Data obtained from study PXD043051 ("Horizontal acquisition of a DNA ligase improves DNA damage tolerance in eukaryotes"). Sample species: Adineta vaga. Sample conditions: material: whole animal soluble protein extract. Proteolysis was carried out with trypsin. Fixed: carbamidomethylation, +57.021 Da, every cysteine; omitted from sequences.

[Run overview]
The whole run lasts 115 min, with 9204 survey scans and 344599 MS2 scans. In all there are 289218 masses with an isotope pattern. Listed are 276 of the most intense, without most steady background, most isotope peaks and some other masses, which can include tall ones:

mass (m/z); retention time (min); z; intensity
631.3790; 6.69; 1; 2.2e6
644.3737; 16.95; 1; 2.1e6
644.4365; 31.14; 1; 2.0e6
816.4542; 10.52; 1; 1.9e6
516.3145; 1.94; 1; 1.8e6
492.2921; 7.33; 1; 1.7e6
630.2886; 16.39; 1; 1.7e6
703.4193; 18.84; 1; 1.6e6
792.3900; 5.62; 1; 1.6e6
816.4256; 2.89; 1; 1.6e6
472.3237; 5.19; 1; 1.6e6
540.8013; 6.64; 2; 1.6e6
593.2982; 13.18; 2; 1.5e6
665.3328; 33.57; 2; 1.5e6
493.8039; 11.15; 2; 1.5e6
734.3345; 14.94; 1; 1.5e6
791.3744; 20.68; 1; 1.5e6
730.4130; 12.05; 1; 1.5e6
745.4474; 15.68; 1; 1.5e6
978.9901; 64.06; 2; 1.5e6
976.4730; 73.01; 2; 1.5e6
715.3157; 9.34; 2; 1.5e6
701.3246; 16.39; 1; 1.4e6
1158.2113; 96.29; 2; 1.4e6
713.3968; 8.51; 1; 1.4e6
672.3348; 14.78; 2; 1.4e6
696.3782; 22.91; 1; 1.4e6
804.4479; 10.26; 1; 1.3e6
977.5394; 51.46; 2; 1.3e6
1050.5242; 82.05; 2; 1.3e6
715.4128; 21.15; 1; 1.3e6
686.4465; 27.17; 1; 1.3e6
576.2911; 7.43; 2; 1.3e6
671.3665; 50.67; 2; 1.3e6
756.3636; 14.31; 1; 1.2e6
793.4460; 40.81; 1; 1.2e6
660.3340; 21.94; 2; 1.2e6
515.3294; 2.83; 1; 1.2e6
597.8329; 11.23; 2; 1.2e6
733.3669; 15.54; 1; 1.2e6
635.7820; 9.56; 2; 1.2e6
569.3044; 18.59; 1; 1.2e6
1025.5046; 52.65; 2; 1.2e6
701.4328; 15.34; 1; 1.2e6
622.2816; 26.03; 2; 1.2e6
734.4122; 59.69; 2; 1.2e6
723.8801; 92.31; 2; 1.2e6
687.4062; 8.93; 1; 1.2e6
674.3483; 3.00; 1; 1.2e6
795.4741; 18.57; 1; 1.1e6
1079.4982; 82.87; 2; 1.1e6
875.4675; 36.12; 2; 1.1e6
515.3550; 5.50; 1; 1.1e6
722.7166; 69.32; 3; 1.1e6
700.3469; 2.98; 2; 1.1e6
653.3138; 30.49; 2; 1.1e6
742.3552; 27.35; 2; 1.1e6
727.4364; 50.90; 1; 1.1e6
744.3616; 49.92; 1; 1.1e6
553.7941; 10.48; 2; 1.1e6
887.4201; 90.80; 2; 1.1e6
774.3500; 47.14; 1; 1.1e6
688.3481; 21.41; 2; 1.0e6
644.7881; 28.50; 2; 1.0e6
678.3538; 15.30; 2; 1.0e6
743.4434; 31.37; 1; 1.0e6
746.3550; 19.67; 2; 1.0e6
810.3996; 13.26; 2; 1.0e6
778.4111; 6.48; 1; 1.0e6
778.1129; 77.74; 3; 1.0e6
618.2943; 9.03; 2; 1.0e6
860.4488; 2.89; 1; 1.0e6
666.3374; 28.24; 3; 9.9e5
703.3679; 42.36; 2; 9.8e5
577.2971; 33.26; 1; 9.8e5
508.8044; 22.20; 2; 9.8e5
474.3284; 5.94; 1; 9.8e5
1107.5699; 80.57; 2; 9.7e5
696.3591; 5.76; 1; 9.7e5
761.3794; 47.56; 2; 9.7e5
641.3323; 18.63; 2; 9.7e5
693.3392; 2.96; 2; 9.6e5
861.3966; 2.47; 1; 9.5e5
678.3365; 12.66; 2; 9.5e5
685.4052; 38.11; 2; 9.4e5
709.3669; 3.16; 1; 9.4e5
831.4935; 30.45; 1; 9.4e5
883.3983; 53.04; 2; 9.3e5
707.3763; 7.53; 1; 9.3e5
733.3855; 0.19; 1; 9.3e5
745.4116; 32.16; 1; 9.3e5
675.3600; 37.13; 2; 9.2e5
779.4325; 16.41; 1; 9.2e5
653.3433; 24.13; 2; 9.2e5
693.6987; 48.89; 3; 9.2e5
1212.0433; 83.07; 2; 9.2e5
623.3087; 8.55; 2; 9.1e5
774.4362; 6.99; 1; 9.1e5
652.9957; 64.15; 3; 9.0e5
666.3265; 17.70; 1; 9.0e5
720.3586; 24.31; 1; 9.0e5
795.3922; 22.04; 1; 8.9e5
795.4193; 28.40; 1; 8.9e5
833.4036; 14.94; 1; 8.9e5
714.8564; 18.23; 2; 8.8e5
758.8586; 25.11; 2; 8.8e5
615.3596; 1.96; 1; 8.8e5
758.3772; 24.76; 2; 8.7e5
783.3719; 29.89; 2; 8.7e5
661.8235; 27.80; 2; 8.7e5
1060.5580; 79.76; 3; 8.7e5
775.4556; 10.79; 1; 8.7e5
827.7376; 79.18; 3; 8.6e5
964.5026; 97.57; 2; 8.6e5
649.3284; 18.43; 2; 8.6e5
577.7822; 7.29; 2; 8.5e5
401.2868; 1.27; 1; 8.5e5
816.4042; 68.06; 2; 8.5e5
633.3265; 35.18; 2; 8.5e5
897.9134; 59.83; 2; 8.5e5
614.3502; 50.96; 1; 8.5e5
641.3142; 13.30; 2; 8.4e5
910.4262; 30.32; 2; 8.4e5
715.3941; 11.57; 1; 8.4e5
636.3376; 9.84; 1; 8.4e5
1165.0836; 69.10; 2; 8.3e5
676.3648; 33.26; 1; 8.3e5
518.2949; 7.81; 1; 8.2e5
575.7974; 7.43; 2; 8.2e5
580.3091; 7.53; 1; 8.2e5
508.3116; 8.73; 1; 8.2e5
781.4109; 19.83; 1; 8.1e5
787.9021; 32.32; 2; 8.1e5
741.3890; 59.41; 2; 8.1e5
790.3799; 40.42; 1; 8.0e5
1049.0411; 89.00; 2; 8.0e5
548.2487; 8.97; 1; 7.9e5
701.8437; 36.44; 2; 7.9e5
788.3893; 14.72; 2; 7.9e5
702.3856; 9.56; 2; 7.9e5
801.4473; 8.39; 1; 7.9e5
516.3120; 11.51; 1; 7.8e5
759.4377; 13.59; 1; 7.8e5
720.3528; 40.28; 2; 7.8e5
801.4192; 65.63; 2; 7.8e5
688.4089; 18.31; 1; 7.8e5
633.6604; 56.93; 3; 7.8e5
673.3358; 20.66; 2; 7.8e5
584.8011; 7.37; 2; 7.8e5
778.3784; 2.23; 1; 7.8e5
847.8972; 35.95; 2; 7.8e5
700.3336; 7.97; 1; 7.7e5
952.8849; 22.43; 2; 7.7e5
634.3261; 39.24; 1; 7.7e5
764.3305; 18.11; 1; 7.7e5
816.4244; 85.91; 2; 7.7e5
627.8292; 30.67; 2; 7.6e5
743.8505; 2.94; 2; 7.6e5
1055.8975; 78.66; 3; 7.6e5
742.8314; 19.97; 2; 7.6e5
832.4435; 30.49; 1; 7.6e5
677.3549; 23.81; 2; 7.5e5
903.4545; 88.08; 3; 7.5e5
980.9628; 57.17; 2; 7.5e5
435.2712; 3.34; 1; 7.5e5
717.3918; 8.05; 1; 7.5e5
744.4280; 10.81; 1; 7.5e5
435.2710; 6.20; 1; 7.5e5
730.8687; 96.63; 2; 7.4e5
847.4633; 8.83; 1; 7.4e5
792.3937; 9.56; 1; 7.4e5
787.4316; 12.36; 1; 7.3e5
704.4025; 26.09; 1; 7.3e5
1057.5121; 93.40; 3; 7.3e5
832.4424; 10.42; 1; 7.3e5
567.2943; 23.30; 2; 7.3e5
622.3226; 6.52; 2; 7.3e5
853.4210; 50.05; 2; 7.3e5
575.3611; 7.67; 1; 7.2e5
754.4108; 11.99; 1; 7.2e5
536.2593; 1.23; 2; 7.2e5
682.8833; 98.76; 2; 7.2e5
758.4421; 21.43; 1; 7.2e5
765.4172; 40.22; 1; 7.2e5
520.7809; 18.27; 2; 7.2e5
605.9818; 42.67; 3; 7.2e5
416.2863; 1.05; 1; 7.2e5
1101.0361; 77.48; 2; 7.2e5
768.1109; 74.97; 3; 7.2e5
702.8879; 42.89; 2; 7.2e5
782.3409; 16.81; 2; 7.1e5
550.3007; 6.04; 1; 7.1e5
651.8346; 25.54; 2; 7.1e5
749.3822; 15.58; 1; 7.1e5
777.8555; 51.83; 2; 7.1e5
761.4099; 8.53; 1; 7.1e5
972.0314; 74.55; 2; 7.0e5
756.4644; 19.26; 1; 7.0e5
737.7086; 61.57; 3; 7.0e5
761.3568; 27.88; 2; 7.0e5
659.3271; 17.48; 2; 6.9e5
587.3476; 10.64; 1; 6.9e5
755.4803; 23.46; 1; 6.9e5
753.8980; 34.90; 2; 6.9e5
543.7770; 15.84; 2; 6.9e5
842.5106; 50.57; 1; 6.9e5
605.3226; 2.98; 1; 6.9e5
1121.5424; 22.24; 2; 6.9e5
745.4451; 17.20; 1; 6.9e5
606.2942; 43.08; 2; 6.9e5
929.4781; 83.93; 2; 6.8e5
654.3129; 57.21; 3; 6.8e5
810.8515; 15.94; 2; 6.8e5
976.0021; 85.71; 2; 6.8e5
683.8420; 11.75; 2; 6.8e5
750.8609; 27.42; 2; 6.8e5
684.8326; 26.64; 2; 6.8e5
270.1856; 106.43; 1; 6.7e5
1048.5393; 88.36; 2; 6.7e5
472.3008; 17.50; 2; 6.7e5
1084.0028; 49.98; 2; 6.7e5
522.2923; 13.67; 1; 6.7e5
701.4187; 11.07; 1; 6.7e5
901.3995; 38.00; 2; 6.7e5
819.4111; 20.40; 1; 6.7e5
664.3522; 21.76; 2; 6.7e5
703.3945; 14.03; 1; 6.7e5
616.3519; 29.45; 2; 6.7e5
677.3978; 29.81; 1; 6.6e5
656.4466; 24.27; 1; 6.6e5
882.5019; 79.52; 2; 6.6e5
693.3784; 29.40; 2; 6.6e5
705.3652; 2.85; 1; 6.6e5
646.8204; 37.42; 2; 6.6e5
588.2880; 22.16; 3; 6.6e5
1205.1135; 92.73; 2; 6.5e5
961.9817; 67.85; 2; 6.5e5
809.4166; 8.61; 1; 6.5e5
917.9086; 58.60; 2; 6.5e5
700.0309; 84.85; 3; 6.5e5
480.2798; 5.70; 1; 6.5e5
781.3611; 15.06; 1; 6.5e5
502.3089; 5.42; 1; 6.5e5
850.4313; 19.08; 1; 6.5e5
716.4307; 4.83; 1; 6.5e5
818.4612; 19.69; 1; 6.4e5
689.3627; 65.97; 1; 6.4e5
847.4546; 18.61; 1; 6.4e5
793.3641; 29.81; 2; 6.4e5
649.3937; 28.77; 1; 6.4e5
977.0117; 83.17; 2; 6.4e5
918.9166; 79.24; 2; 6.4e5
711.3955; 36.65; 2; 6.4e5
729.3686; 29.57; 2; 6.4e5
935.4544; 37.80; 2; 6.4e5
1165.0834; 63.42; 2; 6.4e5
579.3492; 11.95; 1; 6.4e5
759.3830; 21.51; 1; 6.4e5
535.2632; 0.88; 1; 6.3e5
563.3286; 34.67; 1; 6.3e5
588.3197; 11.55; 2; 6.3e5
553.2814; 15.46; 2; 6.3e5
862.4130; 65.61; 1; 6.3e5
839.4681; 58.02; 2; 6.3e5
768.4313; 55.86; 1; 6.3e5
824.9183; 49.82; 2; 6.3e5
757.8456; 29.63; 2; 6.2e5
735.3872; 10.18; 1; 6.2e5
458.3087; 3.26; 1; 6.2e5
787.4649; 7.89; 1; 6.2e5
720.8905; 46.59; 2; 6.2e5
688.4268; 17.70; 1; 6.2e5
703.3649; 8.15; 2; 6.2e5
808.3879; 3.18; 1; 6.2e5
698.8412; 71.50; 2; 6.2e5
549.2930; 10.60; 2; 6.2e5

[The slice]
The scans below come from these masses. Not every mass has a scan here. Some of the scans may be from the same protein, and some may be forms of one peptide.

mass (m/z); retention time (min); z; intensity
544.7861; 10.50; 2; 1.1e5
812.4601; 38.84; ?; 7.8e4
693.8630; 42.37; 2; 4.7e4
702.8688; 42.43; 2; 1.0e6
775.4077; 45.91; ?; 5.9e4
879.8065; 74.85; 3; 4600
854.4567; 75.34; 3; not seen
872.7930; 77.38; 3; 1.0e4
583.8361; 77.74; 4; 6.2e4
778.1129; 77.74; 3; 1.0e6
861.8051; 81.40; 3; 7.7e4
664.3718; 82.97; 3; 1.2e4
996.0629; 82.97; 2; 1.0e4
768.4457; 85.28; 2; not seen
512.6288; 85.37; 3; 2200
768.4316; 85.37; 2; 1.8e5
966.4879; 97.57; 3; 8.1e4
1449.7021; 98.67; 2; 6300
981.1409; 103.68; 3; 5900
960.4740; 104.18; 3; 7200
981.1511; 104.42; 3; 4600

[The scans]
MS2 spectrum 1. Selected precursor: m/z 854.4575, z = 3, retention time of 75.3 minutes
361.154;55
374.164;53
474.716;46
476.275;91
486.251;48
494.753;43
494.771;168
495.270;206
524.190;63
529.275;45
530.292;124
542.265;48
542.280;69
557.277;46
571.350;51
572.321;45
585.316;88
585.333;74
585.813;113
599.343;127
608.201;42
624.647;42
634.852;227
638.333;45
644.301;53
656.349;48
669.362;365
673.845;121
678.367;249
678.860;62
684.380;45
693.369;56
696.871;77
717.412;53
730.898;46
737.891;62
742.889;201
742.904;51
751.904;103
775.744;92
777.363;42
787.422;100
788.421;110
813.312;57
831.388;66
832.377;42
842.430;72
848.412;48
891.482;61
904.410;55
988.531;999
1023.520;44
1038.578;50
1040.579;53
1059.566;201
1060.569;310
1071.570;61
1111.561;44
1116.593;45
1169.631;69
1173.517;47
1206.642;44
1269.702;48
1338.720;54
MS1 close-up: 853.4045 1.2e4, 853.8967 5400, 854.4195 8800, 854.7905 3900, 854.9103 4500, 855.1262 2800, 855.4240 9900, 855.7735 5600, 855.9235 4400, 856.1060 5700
Peaks accounted for: 476.275 (y4); 717.412 (y6 +LQ); 891.482 (y8 +SS); 988.531 (y9 +P); 494.771 (y9^2); 1059.566 (y10 +A); 530.292 (y10^2); 1206.642 (y11 +F); 696.871 (y13^2 +VS); 1116.593 (y21^2); 486.251 (b5); 599.343 (b6 +L); 1169.631 (b11); 585.316 (b11^2); 634.852 (b12^2 +V); 678.367 (b13^2 +S); 751.904 (b14^2 +F); 787.422 (b15^2 +A); 638.333 (y12-H2O^2); 737.891 (y14-NH3^2); 1338.720 (b13-NH3); 669.362 (b13-H2O^2); 742.889 (b14-H2O^2); 571.350 (a6); 542.265 (internal PN[+0.9840]MVV); 495.270 (y9^2 13C); 585.813 (b11^2 13C)
Candidates, best first: {"VETGVLKPN[+0.9840]MVVSFAPSSLQTEVK": "85%"}

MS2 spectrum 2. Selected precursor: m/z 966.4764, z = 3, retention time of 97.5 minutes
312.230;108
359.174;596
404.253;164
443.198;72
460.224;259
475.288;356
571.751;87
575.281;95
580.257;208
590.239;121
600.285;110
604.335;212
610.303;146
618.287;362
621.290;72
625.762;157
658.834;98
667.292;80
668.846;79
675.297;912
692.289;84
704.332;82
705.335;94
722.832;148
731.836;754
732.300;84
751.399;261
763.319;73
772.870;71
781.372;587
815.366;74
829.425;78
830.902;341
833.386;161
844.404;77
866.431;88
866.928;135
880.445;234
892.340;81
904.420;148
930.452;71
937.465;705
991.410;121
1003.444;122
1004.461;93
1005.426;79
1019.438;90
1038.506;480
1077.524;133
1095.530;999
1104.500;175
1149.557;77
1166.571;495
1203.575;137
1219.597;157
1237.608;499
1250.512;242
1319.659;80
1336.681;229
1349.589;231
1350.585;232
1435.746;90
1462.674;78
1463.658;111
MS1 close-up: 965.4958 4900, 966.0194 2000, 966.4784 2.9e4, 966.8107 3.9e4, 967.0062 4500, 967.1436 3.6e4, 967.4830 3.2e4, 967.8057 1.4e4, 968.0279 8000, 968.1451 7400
Peaks accounted for: 404.253 (y4); 475.288 (y5 +A); 604.335 (y6 +E); 751.399 (y7 +F); 880.445 (y8 +E); 937.465 (y9 +G); 1038.506 (y10 +T); 1095.530 (y11 +G); 1166.571 (y12 +A); 1237.608 (y13 +A); 1336.681 (y14 +V); 668.846 (y14^2); 1435.746 (y15 +V); 1219.597 (y25^2); 359.174 (b3 +NMI); 460.224 (b4 +T); 618.287 (b6 +GT); 705.335 (b7 +S); 833.386 (b8 +Q); 904.420 (b9 +A); 1019.438 (b10 +D); 1250.512 (b12 +CA); 1349.589 (b13 +V); 1462.674 (b14 +L); 1077.524 (y11-H2O); 1149.557 (y12-NH3); 575.281 (y12-NH3^2); 610.303 (y13-H2O^2); 1319.659 (y14-NH3); 443.198 (b4-NH3); 600.285 (b6-H2O); 815.366 (b8-H2O); 312.230 (internal VLV); 1350.585 (b13 13C)
Candidates, best first: {"NMITGTSQADCAVLVVAAGTGEFEAGISK": "99%"}

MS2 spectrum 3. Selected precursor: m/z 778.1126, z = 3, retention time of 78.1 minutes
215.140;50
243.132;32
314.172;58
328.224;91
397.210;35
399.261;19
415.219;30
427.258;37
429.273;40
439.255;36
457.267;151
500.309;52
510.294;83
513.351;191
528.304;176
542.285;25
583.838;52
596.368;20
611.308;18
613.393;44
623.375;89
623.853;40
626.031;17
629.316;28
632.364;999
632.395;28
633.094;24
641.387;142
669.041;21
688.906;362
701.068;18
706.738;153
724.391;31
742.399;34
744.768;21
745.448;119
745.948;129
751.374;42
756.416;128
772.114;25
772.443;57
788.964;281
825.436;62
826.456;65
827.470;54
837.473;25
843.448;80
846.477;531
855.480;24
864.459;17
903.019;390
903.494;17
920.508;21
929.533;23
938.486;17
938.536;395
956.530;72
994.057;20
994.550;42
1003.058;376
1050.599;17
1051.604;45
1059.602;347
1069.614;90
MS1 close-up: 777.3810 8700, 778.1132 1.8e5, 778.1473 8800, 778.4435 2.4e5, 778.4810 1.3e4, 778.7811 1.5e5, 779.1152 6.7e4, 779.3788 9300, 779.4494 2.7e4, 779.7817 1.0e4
Peaks accounted for: no assignments
Candidates, best first: none found

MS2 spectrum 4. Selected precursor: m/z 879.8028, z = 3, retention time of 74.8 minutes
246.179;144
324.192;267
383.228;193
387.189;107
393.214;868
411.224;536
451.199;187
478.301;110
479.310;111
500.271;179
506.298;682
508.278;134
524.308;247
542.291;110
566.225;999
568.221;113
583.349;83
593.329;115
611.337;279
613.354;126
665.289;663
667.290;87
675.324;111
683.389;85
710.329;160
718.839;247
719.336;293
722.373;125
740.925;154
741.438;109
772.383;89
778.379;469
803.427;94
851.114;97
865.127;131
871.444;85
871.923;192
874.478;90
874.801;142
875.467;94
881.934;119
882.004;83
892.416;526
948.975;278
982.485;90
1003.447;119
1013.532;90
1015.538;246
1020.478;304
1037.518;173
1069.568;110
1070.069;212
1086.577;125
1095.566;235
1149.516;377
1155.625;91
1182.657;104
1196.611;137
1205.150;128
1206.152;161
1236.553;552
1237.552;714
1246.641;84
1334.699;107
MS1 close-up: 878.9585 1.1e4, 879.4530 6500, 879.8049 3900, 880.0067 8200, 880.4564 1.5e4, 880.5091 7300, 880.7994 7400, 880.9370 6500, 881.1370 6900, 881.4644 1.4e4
Peaks accounted for: 246.179 (y2 +VK); 1095.566 (y10); 948.975 (y17^2); 1069.568 (y19^2 +LK); 1205.150 (y22^2 +TGI); 387.189 (b4); 500.271 (b5 +I); 613.354 (b6 +L); 741.438 (b7 +K); 542.291 (b10^2 +PNM); 1182.657 (b11 +V); 1196.611 (b22^2); 722.373 (y6-NH3); 1070.069 (y19^2 13C)
Candidates, best first: {"VETGILKPNMVVNFAPSTIQTEVK with a sodium ion in place of a proton (+21.982 Da); the site is not settled": "35%"}

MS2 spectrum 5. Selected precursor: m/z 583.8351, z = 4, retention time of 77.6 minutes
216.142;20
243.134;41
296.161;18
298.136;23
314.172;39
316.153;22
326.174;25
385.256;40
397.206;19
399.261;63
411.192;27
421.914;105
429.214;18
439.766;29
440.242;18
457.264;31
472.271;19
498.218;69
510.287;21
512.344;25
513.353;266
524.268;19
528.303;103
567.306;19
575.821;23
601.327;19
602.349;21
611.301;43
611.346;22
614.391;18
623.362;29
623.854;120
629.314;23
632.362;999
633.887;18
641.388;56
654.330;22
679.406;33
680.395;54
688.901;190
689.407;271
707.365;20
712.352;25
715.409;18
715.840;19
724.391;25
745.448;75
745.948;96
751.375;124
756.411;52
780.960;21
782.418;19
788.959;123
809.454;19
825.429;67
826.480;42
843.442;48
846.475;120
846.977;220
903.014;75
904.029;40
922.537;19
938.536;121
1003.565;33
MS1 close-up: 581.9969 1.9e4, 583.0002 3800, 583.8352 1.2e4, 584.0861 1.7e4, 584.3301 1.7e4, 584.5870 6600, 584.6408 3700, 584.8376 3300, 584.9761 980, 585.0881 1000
Peaks accounted for: no assignments
Candidates, best first: unidentified

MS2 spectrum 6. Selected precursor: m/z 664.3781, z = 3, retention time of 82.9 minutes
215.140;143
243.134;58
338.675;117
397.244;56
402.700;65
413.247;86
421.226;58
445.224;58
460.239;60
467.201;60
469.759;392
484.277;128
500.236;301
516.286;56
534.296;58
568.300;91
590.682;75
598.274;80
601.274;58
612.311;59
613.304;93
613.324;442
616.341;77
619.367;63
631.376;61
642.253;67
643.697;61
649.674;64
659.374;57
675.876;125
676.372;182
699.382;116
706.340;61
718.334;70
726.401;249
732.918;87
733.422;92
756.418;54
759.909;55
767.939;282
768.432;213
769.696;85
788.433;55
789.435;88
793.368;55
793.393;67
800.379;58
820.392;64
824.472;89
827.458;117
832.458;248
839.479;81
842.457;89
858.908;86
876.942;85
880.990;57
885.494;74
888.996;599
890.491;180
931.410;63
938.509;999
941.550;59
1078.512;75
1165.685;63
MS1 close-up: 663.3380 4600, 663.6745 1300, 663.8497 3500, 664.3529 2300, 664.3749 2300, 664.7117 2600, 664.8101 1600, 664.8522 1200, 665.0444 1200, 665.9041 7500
Peaks accounted for: 460.239 (y4); 616.341 (y5 +R); 421.226 (y7^2 +PQ); 938.509 (y8 +P); 469.759 (y8^2); 675.876 (y12^2); 767.939 (y14^2 +AL); 832.458 (y15^2 +E); 888.996 (y16^2 +L); 215.140 (b2 +TL); 756.418 (b7); 827.458 (b8 +A); 726.401 (y6-H2O); 243.134 (internal LE); 676.372 (y12^2 13C)
Candidates, best first: {"TLLEALDAILPPQRPTDK": "99%"}

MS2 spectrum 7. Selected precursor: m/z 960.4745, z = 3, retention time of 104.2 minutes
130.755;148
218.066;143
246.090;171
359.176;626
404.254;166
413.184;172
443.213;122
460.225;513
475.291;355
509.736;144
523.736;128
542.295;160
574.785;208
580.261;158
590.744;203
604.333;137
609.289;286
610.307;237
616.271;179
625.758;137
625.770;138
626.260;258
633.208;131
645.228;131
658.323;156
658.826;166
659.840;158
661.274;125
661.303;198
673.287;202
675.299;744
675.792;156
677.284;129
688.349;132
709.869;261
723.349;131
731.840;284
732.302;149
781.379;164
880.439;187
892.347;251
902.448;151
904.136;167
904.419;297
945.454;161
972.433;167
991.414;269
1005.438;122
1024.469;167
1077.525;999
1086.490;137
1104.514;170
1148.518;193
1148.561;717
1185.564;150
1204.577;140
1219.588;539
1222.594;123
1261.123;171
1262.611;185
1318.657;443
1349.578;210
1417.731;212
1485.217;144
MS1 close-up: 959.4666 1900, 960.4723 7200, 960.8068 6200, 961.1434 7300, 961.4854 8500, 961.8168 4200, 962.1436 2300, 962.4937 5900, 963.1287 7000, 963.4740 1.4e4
Peaks accounted for: 404.254 (y4); 475.291 (y5 +A); 604.333 (y6 +E); 880.439 (y8 +EF); 1077.525 (y11 +GT[-18.0106]G); 1148.561 (y12 +A); 574.785 (y12^2); 1219.588 (y13 +A); 610.307 (y13^2); 1318.657 (y14 +V); 659.840 (y14^2); 1417.731 (y15 +V); 1261.123 (y26^2); 246.090 (b2 +NM); 359.176 (b3 +I); 460.225 (b4 +T); 904.419 (b9); 1349.578 (b13)
Candidates, best first: {"NMITGTSQADCAVLVVAAGT[-18.0106]GEFEAGISK": "35%"}

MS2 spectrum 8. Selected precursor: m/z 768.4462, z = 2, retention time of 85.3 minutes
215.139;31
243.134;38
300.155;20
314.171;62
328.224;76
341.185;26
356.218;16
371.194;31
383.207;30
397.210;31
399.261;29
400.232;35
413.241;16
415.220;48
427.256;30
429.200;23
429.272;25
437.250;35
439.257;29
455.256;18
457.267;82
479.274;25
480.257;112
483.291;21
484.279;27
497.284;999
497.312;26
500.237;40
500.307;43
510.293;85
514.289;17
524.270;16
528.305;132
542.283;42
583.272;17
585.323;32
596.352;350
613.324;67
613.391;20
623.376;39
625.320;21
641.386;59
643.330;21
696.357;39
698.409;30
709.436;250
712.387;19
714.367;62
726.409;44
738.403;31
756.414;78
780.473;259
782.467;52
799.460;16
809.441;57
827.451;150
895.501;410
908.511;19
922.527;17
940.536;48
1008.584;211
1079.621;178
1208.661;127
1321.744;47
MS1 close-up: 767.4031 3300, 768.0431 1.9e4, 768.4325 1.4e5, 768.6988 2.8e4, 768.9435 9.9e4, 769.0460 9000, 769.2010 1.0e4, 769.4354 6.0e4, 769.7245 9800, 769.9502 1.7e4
Peaks accounted for: 400.232 (y3 +PQR); 497.284 (y4 +P); 596.352 (y5 +V); 709.436 (y6 +I); 780.473 (y7 +A); 895.501 (y8 +D); 1008.584 (y9 +L); 1079.621 (y10 +A); 1208.661 (y11 +E); 1321.744 (y12 +L); 215.139 (b2 +TL); 328.224 (b3 +L); 457.267 (b4 +E); 528.305 (b5 +A); 641.386 (b6 +L); 756.414 (b7 +D); 827.451 (b8 +A); 940.536 (b9 +I); 383.207 (y3-NH3); 479.274 (y4-H2O); 480.257 (y4-NH3); 439.257 (b4-H2O); 510.293 (b5-H2O); 623.376 (b6-H2O); 738.403 (b7-H2O); 809.441 (b8-H2O); 922.527 (b9-H2O); 429.272 (a4); 500.307 (a5); 613.391 (a6); 799.460 (a8); 243.134 (internal LE); 300.155 (internal ALD); 314.171 (internal LEA); 356.218 (internal LLE); 371.194 (internal ALDA); 413.241 (internal LDAI); 427.256 (internal LLEA); 429.200 (internal EALD)
Candidates, best first: {"TLLEALDAIVPPQR": "99%"}

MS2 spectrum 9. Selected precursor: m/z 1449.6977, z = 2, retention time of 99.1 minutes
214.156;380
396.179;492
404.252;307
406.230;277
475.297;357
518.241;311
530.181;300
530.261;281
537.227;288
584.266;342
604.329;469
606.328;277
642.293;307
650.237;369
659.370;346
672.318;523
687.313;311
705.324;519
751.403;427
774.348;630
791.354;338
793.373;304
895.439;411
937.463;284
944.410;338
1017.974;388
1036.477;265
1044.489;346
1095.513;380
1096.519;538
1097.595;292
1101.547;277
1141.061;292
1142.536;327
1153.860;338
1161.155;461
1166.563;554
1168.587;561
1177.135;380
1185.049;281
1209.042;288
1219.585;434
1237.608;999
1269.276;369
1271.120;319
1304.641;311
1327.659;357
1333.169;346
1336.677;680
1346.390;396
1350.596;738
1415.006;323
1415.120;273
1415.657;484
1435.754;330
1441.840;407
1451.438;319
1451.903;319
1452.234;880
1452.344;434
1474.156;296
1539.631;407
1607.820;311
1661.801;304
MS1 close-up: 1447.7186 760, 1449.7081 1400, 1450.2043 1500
Against scan 2, this peptide measures about 0.97 Da heavier. Shared peaks include that scan's y6, y7, y9, y11, y12, y13, y14 and y15.
Peaks accounted for: 404.252 (y4); 475.297 (y5 +A); 604.329 (y6 +E); 751.403 (y7 +F); 937.463 (y9 +GE); 1095.513 (y11 +GT); 1166.563 (y12 +A); 1237.608 (y13 +A); 1336.677 (y14 +V); 1435.754 (y15 +V); 1141.061 (y23^2); 705.324 (b7); 1661.801 (b16); 1219.585 (y13-H2O); 687.313 (b7-H2O)
Candidates, best first: {"NMITGTSQ[+0.9840]ADCAVLVVAAGTGEFEAGISK": "65%", "NMITGTSQADCAVLVVAAGTGEFEAGISK via the M+1 peak": "15%"}
The extra dalton could be deamidation or an isotope peak.

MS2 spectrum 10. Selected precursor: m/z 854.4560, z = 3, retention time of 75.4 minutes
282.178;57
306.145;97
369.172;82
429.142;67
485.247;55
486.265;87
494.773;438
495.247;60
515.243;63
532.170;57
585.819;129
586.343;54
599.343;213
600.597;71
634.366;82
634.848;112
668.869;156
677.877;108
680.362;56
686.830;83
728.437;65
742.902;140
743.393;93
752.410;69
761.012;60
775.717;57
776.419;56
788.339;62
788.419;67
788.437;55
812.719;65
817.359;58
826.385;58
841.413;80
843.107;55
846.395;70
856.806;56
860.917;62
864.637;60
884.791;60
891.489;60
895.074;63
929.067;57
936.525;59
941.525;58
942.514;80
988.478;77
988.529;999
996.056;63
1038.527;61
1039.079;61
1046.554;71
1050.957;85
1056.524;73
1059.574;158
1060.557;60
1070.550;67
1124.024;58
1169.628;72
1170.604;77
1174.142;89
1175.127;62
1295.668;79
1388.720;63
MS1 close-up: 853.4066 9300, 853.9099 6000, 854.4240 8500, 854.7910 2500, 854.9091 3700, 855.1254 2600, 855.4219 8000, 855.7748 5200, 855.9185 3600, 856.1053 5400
Same precursor as scan 1 and at about the same time. Shared peaks include scan 1's b6, b11, b12^2, y8, y9, y9^2 and y10.
Peaks accounted for: 891.489 (y8); 988.529 (y9 +P); 494.773 (y9^2); 1059.574 (y10 +A); 486.265 (b5); 599.343 (b6 +L); 1070.550 (b10); 1169.628 (b11 +V); 634.848 (b12^2 +V); 860.917 (y16-NH3^2); 369.172 (b4-H2O); 742.902 (b14-H2O^2); 743.393 (b14-NH3^2); 306.145 (internal SFA)
Candidates, best first: {"VETGVLKPN[+0.9840]MVVSFAPSSLQTEVK": "80%"}

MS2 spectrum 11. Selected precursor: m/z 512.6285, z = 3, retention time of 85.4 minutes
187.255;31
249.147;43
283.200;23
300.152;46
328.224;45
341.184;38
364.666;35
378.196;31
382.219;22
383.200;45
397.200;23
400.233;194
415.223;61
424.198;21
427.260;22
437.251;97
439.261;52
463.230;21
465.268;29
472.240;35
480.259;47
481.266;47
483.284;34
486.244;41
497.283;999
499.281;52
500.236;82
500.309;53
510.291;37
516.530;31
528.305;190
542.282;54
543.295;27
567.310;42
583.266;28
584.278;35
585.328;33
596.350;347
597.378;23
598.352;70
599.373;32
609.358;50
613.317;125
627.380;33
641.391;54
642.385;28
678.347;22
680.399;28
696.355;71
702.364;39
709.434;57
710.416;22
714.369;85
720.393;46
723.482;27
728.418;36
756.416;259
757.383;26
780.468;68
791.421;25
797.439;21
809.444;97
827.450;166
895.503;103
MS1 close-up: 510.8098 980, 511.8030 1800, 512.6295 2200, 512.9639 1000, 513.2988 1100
The same neutral mass as scan 8, in a different charge state and at about the same time. Shared peaks include that scan's b7, b8, y3, y4, y5, y6, y7 and y8.
Peaks accounted for: 400.233 (y3 +PQR); 497.283 (y4 +P); 249.147 (y4^2); 596.350 (y5 +V); 709.434 (y6 +I); 780.468 (y7 +A); 895.503 (y8 +D); 328.224 (b3 +TLL); 528.305 (b5 +EA); 641.391 (b6 +L); 756.416 (b7 +D); 827.450 (b8 +A); 383.200 (y3-NH3); 480.259 (y4-NH3); 382.219 (y7-NH3^2); 439.261 (b4-H2O); 510.291 (b5-H2O); 809.444 (b8-H2O); 500.309 (a5); 728.418 (a7)
Candidates, best first: {"TLLEALDAIVPPQR": "99%"}

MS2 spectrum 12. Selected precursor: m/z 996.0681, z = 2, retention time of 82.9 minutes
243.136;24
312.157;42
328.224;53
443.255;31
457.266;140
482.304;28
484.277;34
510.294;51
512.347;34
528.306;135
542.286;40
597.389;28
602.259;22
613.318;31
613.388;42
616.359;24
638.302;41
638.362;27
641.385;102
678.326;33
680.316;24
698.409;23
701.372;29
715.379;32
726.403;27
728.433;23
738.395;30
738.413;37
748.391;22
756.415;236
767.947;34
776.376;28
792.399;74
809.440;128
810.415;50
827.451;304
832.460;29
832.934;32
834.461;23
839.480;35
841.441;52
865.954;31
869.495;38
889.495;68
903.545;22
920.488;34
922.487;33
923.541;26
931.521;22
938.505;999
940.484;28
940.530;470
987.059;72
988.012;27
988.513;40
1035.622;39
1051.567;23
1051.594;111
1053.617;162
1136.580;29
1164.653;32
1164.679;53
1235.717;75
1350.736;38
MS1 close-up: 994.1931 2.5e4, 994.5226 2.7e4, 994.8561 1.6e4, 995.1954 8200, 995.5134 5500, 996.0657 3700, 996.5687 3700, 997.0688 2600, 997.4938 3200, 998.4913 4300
Same neutral mass as scan 6, at another charge and at about the same time. Shared peaks include scan 6's b7, b8, y8, y14^2 and y15^2.
Peaks accounted for: 841.441 (y7); 938.505 (y8 +P); 1051.594 (y9 +L); 1164.679 (y10 +I); 1235.717 (y11 +A); 1350.736 (y12 +D); 767.947 (y14^2 +AL); 832.460 (y15^2 +E); 328.224 (b3 +TLL); 457.266 (b4 +E); 528.306 (b5 +A); 641.385 (b6 +L); 756.415 (b7 +D); 827.451 (b8 +A); 940.530 (b9 +I); 1053.617 (b10 +L); 726.403 (y6-H2O); 920.488 (y8-H2O); 510.294 (b5-H2O); 738.395 (b7-H2O); 809.440 (b8-H2O); 1035.622 (b10-H2O); 987.059 (parent-H2O^2); 243.136 (internal LE)
Candidates, best first: {"TLLEALDAILPPQRPTDK": "99%"}

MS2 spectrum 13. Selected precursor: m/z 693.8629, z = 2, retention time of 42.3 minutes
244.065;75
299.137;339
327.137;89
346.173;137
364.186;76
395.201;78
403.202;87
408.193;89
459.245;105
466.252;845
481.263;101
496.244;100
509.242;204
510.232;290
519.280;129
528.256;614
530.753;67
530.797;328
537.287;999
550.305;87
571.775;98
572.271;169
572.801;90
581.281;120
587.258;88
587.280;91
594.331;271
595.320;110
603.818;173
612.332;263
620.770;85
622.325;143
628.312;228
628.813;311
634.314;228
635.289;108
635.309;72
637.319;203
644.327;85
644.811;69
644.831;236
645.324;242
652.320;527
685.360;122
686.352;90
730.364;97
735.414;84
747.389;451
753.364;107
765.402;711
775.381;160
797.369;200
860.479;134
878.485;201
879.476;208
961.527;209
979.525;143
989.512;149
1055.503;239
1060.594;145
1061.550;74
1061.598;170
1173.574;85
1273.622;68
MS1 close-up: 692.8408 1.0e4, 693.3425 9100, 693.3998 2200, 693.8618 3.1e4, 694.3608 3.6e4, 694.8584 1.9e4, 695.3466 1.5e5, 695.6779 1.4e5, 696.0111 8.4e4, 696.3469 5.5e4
Peaks accounted for: 466.252 (y4); 537.287 (y5 +A); 652.320 (y6 +D); 765.402 (y7 +I); 878.485 (y8 +I); 961.527 (y9 +T[-18.0106]); 481.263 (y9^2); 1060.594 (y10 +V); 530.797 (y10^2); 612.332 (y11^2 +Y); 327.137 (b2 +YY); 509.242 (b4 +VT[-18.0106]); 622.325 (b5 +I); 735.414 (b6 +I); 634.314 (y6-H2O); 635.289 (y6-NH3); 747.389 (y7-H2O); 860.479 (y8-H2O); 603.818 (y11-NH3^2); 408.193 (b3-H2O); 299.137 (a2); 594.331 (a5); 685.360 (parent-NH3^2); 1061.598 (y10 13C)
Candidates, best first: {"YYVT[-18.0106]IIDAPGHR": "75%"}

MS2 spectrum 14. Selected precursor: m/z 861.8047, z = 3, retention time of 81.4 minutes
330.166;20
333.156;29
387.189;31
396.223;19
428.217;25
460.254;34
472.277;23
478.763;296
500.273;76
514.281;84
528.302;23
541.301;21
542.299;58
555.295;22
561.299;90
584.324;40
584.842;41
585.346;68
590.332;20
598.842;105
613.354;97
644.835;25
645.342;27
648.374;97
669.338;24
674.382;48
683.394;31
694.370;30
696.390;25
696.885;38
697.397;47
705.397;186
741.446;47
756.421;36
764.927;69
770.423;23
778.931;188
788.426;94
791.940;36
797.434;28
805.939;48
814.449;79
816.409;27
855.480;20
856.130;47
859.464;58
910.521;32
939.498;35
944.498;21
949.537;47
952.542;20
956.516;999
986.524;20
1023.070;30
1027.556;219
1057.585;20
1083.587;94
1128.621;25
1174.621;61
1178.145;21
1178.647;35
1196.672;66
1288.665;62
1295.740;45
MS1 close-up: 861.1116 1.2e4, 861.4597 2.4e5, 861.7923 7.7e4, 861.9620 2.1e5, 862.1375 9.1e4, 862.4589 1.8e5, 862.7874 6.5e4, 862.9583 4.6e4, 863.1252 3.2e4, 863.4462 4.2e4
Peaks accounted for: no assignments
Candidates, best first: no peptide assigned

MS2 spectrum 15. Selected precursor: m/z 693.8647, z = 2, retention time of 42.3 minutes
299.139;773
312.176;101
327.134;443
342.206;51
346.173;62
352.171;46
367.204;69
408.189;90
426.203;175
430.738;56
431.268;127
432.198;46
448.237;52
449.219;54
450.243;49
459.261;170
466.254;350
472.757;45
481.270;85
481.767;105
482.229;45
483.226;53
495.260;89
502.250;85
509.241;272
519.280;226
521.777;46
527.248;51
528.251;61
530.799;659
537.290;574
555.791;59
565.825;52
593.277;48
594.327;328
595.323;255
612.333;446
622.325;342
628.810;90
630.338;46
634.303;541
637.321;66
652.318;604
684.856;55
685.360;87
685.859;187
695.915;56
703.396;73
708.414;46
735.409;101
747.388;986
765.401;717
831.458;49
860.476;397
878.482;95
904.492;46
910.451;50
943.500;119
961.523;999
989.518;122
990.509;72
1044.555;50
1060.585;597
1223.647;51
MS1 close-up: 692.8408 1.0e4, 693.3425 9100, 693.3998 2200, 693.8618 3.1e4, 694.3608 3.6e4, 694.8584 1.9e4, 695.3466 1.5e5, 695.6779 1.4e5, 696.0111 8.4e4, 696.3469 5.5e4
Peaks accounted for: 312.176 (y2 +HR); 466.254 (y4 +PG); 537.290 (y5 +A); 634.303 (y6 +D[-18.0106]); 747.388 (y7 +I); 860.476 (y8 +I); 430.738 (y8^2); 961.523 (y9 +T); 481.270 (y9^2); 1060.585 (y10 +V); 530.799 (y10^2); 1223.647 (y11 +Y); 612.333 (y11^2); 327.134 (b2 +YY); 426.203 (b3 +V); 527.248 (b4 +T); 352.171 (y3-NH3); 449.219 (y4-NH3); 943.500 (y9-H2O); 472.757 (y9-NH3^2); 408.189 (b3-H2O); 509.241 (b4-H2O); 622.325 (b5-H2O); 735.409 (b6-H2O); 299.139 (a2); 684.856 (parent-H2O^2); 685.360 (parent-NH3^2)
Candidates, best first: {"YYVTIID[-18.0106]APGHR": "55%"}

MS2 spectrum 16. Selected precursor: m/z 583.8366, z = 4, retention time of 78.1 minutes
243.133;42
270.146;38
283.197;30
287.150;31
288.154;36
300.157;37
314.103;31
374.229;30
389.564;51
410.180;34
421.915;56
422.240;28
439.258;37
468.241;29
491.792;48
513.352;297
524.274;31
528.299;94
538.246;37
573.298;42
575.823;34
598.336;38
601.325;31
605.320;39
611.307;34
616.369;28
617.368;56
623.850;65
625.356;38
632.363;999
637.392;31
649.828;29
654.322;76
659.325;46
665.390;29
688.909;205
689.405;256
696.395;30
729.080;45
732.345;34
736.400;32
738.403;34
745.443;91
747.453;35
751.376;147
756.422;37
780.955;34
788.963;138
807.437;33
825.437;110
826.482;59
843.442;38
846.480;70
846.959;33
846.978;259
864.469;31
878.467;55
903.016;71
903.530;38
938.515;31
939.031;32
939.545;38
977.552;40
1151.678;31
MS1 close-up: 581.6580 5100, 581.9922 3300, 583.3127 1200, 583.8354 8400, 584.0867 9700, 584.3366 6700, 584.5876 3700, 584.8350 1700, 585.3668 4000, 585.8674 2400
Peaks accounted for: no assignments
Candidates, best first: no confident match

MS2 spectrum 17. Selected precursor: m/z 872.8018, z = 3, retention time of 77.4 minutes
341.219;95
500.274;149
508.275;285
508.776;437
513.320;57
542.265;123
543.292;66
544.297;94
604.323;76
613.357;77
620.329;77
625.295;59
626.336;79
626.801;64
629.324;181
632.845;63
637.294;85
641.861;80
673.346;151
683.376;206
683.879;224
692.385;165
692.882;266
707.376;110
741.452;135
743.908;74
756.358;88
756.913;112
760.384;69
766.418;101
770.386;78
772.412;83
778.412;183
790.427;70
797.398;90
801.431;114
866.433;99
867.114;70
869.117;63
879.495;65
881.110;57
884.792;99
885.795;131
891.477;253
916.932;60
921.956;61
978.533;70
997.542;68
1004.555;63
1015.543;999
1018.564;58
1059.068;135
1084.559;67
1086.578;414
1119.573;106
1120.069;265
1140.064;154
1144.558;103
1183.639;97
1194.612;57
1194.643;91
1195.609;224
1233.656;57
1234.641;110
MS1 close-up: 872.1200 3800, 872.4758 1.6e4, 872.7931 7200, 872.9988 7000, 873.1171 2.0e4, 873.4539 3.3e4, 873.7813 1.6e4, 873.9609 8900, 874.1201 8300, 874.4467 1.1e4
Peaks accounted for: 604.323 (y5); 1059.068 (y19^2); 1194.643 (y22^2 +TGI); 500.274 (b5); 613.357 (b6 +L); 741.452 (b7 +K); 1084.559 (b10 +PN[+0.9840]M); 1183.639 (b11 +V); 641.861 (b12^2 +V); 772.412 (b14^2 +NF); 801.431 (y7-NH3); 632.845 (b12-H2O^2); 867.114 (parent-NH3^3)
Candidates, best first: {"VETGILKPN[+0.9840]MVVNFAPSTIQTEVK": "70%"}

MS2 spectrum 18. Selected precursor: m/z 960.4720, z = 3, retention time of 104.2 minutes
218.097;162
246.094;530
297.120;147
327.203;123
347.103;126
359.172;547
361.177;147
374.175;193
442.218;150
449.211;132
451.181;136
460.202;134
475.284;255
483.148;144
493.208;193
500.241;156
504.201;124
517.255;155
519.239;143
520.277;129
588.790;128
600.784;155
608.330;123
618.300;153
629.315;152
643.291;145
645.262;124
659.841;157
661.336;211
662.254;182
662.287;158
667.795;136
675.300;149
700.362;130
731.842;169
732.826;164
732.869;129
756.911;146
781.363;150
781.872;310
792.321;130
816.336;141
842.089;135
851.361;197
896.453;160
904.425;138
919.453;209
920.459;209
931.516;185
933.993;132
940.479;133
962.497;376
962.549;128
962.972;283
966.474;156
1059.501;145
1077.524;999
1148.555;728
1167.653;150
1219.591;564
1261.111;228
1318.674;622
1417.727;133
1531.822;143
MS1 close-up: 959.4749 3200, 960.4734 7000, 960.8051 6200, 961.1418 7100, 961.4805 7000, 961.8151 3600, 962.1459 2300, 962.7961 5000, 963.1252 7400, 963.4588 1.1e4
Peaks accounted for: 475.284 (y5); 919.453 (y9); 1077.524 (y11 +GT); 1148.555 (y12 +A); 1219.591 (y13 +A); 1318.674 (y14 +V); 659.841 (y14^2); 1417.727 (y15 +V); 1261.111 (y26^2); 246.094 (b2 +NM); 359.172 (b3 +I); 618.300 (b6 +TGT); 904.425 (b9 +SQA); 1059.501 (y11-H2O); 700.362 (y15-H2O^2); 756.911 (y16-H2O^2); 442.218 (b4-H2O); 218.097 (a2); 347.103 (internal ADC); 920.459 (y9 13C)
Candidates, best first: {"NMITGTSQADCAVLVVAAGTGE[-18.0106]FEAGISK": "20%", "NMITGTSQADCAVLVVAAGTGEFE[-18.0106]AGISK": "20%"}
Localization is not certain.

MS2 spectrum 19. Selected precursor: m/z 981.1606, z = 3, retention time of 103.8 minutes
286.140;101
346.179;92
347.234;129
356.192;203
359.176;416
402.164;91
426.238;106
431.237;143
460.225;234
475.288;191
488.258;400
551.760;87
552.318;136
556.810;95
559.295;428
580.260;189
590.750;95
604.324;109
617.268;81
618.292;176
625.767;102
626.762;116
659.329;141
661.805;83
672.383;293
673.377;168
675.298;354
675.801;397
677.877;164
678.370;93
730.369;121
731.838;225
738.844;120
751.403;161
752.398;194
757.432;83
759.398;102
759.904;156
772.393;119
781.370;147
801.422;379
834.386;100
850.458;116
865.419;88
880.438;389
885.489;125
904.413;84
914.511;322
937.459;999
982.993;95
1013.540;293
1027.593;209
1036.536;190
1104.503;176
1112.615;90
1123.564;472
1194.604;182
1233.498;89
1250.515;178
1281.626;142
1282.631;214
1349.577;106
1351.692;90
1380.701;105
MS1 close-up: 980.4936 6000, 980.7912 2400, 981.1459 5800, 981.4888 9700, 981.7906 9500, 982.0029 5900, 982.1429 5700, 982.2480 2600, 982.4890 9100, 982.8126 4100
Peaks accounted for: no assignments
Candidates, best first: no peptide assigned

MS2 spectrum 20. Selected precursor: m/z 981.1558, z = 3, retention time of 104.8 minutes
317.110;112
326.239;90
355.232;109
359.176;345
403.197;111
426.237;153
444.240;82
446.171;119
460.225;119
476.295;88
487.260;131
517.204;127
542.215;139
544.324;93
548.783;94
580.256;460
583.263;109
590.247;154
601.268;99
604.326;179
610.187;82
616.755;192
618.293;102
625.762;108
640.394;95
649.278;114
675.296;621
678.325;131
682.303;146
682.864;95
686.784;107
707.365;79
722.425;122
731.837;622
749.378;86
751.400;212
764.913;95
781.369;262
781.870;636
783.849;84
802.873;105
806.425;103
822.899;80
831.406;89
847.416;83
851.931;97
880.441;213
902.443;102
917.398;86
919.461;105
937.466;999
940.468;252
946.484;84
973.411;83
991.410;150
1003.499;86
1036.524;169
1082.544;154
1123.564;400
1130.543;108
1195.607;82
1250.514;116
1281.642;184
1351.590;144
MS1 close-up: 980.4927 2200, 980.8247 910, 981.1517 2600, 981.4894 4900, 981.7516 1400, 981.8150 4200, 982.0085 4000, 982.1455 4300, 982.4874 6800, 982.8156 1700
Peaks accounted for: no assignments
Candidates, best first: no reliable match

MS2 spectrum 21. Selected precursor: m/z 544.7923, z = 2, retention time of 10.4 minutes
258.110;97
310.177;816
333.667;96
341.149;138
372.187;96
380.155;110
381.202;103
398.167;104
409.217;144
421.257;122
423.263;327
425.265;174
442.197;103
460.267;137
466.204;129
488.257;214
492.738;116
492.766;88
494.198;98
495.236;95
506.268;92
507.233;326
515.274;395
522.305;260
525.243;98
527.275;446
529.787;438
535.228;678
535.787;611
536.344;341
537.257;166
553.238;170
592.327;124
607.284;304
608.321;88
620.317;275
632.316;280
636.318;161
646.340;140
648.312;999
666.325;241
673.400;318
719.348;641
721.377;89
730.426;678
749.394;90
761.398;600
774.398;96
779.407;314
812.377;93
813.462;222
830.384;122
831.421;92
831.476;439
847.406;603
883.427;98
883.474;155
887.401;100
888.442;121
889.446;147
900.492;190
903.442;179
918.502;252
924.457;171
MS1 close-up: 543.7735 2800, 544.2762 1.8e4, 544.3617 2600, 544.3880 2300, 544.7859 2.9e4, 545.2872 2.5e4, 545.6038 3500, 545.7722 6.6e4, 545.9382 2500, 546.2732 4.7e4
Peaks accounted for: 310.177 (y2 +YK); 423.263 (y3 +I); 536.344 (y4 +L); 673.400 (y5 +H); 730.426 (y6 +G); 831.476 (y7 +T); 918.502 (y8 +S); 258.110 (b3 +ST[-18.0106]S); 553.238 (b6 +TGH); 666.325 (b7 +L); 333.667 (b7^2); 779.407 (b8 +I); 813.462 (y7-H2O); 900.492 (y8-H2O); 492.766 (y9-NH3^2); 341.149 (b4-H2O); 398.167 (b5-H2O); 535.228 (b6-H2O); 648.312 (b7-H2O); 761.398 (b8-H2O); 381.202 (b8-H2O^2); 924.457 (b9-H2O); 525.243 (a6); 535.787 (parent-H2O^2); 421.257 (internal GHLI)
Candidates, best first: {"ST[-18.0106]STGHLIYK": "45%", "S[-18.0106]TSTGHLIYK": "35%", "STS[-18.0106]TGHLIYK": "10%"}
Localization is not certain.

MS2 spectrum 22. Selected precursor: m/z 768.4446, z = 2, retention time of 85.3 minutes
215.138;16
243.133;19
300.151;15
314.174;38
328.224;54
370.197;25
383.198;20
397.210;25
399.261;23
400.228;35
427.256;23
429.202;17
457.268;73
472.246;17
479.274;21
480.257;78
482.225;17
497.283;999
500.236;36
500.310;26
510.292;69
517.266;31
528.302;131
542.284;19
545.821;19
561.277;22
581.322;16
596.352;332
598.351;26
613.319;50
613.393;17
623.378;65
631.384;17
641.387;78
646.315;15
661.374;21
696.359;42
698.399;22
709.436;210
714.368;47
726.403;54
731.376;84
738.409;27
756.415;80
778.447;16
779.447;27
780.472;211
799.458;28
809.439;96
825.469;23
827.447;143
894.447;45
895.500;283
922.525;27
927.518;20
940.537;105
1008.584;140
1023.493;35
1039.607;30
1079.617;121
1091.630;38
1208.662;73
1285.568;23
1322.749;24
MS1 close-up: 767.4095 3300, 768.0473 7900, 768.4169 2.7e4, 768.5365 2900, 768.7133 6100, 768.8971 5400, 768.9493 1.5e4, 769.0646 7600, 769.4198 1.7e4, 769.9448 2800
The same precursor as scan 8 and at about the same time. The peaks in common include that scan's y4, y5, y6, y7, y8, y9, y10 and y11.
Peaks accounted for: 400.228 (y3 +PQR); 497.283 (y4 +P); 596.352 (y5 +V); 709.436 (y6 +I); 780.472 (y7 +A); 895.500 (y8 +D); 1008.584 (y9 +L); 1079.617 (y10 +A); 1208.662 (y11 +E); 661.374 (y12^2 +L); 215.138 (b2 +TL); 328.224 (b3 +L); 457.268 (b4 +E); 528.302 (b5 +A); 641.387 (b6 +L); 756.415 (b7 +D); 827.447 (b8 +A); 940.537 (b9 +I); 1039.607 (b10 +V); 479.274 (y4-H2O); 480.257 (y4-NH3); 510.292 (b5-H2O); 623.378 (b6-H2O); 738.409 (b7-H2O); 809.439 (b8-H2O); 922.525 (b9-H2O); 500.310 (a5); 613.393 (a6); 799.458 (a8); 243.133 (internal LE); 314.174 (internal LEA); 427.256 (internal LLEA); 429.202 (internal EALD)
Candidates, best first: {"TLLEALDAIVPPQR": "99%"}

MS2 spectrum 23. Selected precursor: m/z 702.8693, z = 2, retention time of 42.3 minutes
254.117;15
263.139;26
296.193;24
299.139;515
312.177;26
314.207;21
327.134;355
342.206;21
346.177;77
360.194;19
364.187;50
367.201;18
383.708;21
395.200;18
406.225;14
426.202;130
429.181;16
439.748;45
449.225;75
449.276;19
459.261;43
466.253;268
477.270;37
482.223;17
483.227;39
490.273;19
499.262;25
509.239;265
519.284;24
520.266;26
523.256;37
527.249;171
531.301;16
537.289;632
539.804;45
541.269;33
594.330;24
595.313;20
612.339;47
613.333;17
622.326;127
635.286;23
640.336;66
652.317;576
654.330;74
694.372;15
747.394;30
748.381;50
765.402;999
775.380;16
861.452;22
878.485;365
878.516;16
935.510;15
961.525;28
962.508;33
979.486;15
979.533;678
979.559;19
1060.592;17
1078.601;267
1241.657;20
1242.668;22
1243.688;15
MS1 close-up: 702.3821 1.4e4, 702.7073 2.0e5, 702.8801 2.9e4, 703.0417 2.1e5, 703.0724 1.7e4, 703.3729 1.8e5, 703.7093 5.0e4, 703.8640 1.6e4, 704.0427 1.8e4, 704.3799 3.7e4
Peaks accounted for: 312.177 (y2 +HR); 466.253 (y4 +PG); 537.289 (y5 +A); 652.317 (y6 +D); 765.402 (y7 +I); 878.485 (y8 +I); 439.748 (y8^2); 979.533 (y9 +T); 490.273 (y9^2); 1078.601 (y10 +V); 539.804 (y10^2); 1241.657 (y11 +Y); 327.134 (b2 +YY); 426.202 (b3 +V); 527.249 (b4 +T); 640.336 (b5 +I); 449.225 (y4-NH3); 520.266 (y5-NH3); 635.286 (y6-NH3); 747.394 (y7-H2O); 748.381 (y7-NH3); 861.452 (y8-NH3); 961.525 (y9-H2O); 962.508 (y9-NH3); 1060.592 (y10-H2O); 509.239 (b4-H2O); 622.326 (b5-H2O); 299.139 (a2); 612.339 (a5); 263.139 (internal YV); 314.207 (internal VTI); 346.177 (internal YVT-H2O); 364.187 (internal YVT); 477.270 (internal YVTI); 1242.668 (y11 13C)
Candidates, best first: {"YYVTIIDAPGHR": "99%"}

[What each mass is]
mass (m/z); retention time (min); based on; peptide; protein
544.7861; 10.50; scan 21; ST[-18.0106]STGHLIYK (site uncertain); Elongation factor 1-alpha (A0A815LK59)
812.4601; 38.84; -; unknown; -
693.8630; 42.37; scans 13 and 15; YYVT[-18.0106]IIDAPGHR (uncertain); Elongation factor 1-alpha (A0A815LK59), if the peptide is right
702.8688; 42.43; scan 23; YYVTIIDAPGHR; Elongation factor 1-alpha (A0A815LK59)
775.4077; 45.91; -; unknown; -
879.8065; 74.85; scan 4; VETGILKPNMVVNFAPSTIQTEVK with a sodium ion in place of a proton (+21.982 Da); the site is not settled (only a guess); a variant or close relative of Elongation factor 1-alpha (A0A815LK59), if the peptide is right
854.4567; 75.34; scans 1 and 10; VETGVLKPN[+0.9840]MVVSFAPSSLQTEVK; a variant or close relative of Elongation factor 1-alpha (A0A815LK59)
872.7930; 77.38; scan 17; VETGILKPN[+0.9840]MVVNFAPSTIQTEVK (uncertain); a variant or close relative of Elongation factor 1-alpha (A0A815LK59), if the peptide is right
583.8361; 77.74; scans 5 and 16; unknown; -
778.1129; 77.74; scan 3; unknown; -
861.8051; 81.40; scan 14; unknown; -
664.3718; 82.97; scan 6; TLLEALDAILPPQRPTDK; a variant or close relative of Elongation factor 1-alpha (A0A815LK59)
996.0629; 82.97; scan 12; TLLEALDAILPPQRPTDK; a variant or close relative of Elongation factor 1-alpha (A0A815LK59)
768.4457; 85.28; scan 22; TLLEALDAIVPPQR; a variant or close relative of Elongation factor 1-alpha (A0A815LK59)
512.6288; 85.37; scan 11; TLLEALDAIVPPQR; a variant or close relative of Elongation factor 1-alpha (A0A815LK59)
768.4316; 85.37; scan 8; TLLEALDAIVPPQR; a variant or close relative of Elongation factor 1-alpha (A0A815LK59)
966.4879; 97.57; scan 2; NMITGTSQADCAVLVVAAGTGEFEAGISK; Elongation factor 1-alpha (A0A815LK59)
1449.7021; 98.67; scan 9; NMITGTSQ[+0.9840]ADCAVLVVAAGTGEFEAGISK (uncertain); Elongation factor 1-alpha (A0A815LK59), if the peptide is right
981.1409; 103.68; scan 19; unknown; -
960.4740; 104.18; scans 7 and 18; NMITGTSQADCAVLVVAAGT[-18.0106]GEFEAGISK (only a guess); Elongation factor 1-alpha (A0A815LK59), if the peptide is right
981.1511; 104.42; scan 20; unknown; -

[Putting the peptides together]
- Scans 1, 2, 6, 8, 11, 12, 21, 22 and 23: 6 peptides of Elongation factor 1-alpha (EDS130_LOCUS36439, A0A815LK59, Adineta ricciae) or of its close relatives. Scans 4, 7, 9, 10, 13, 15, 17 and 18 may belong here too.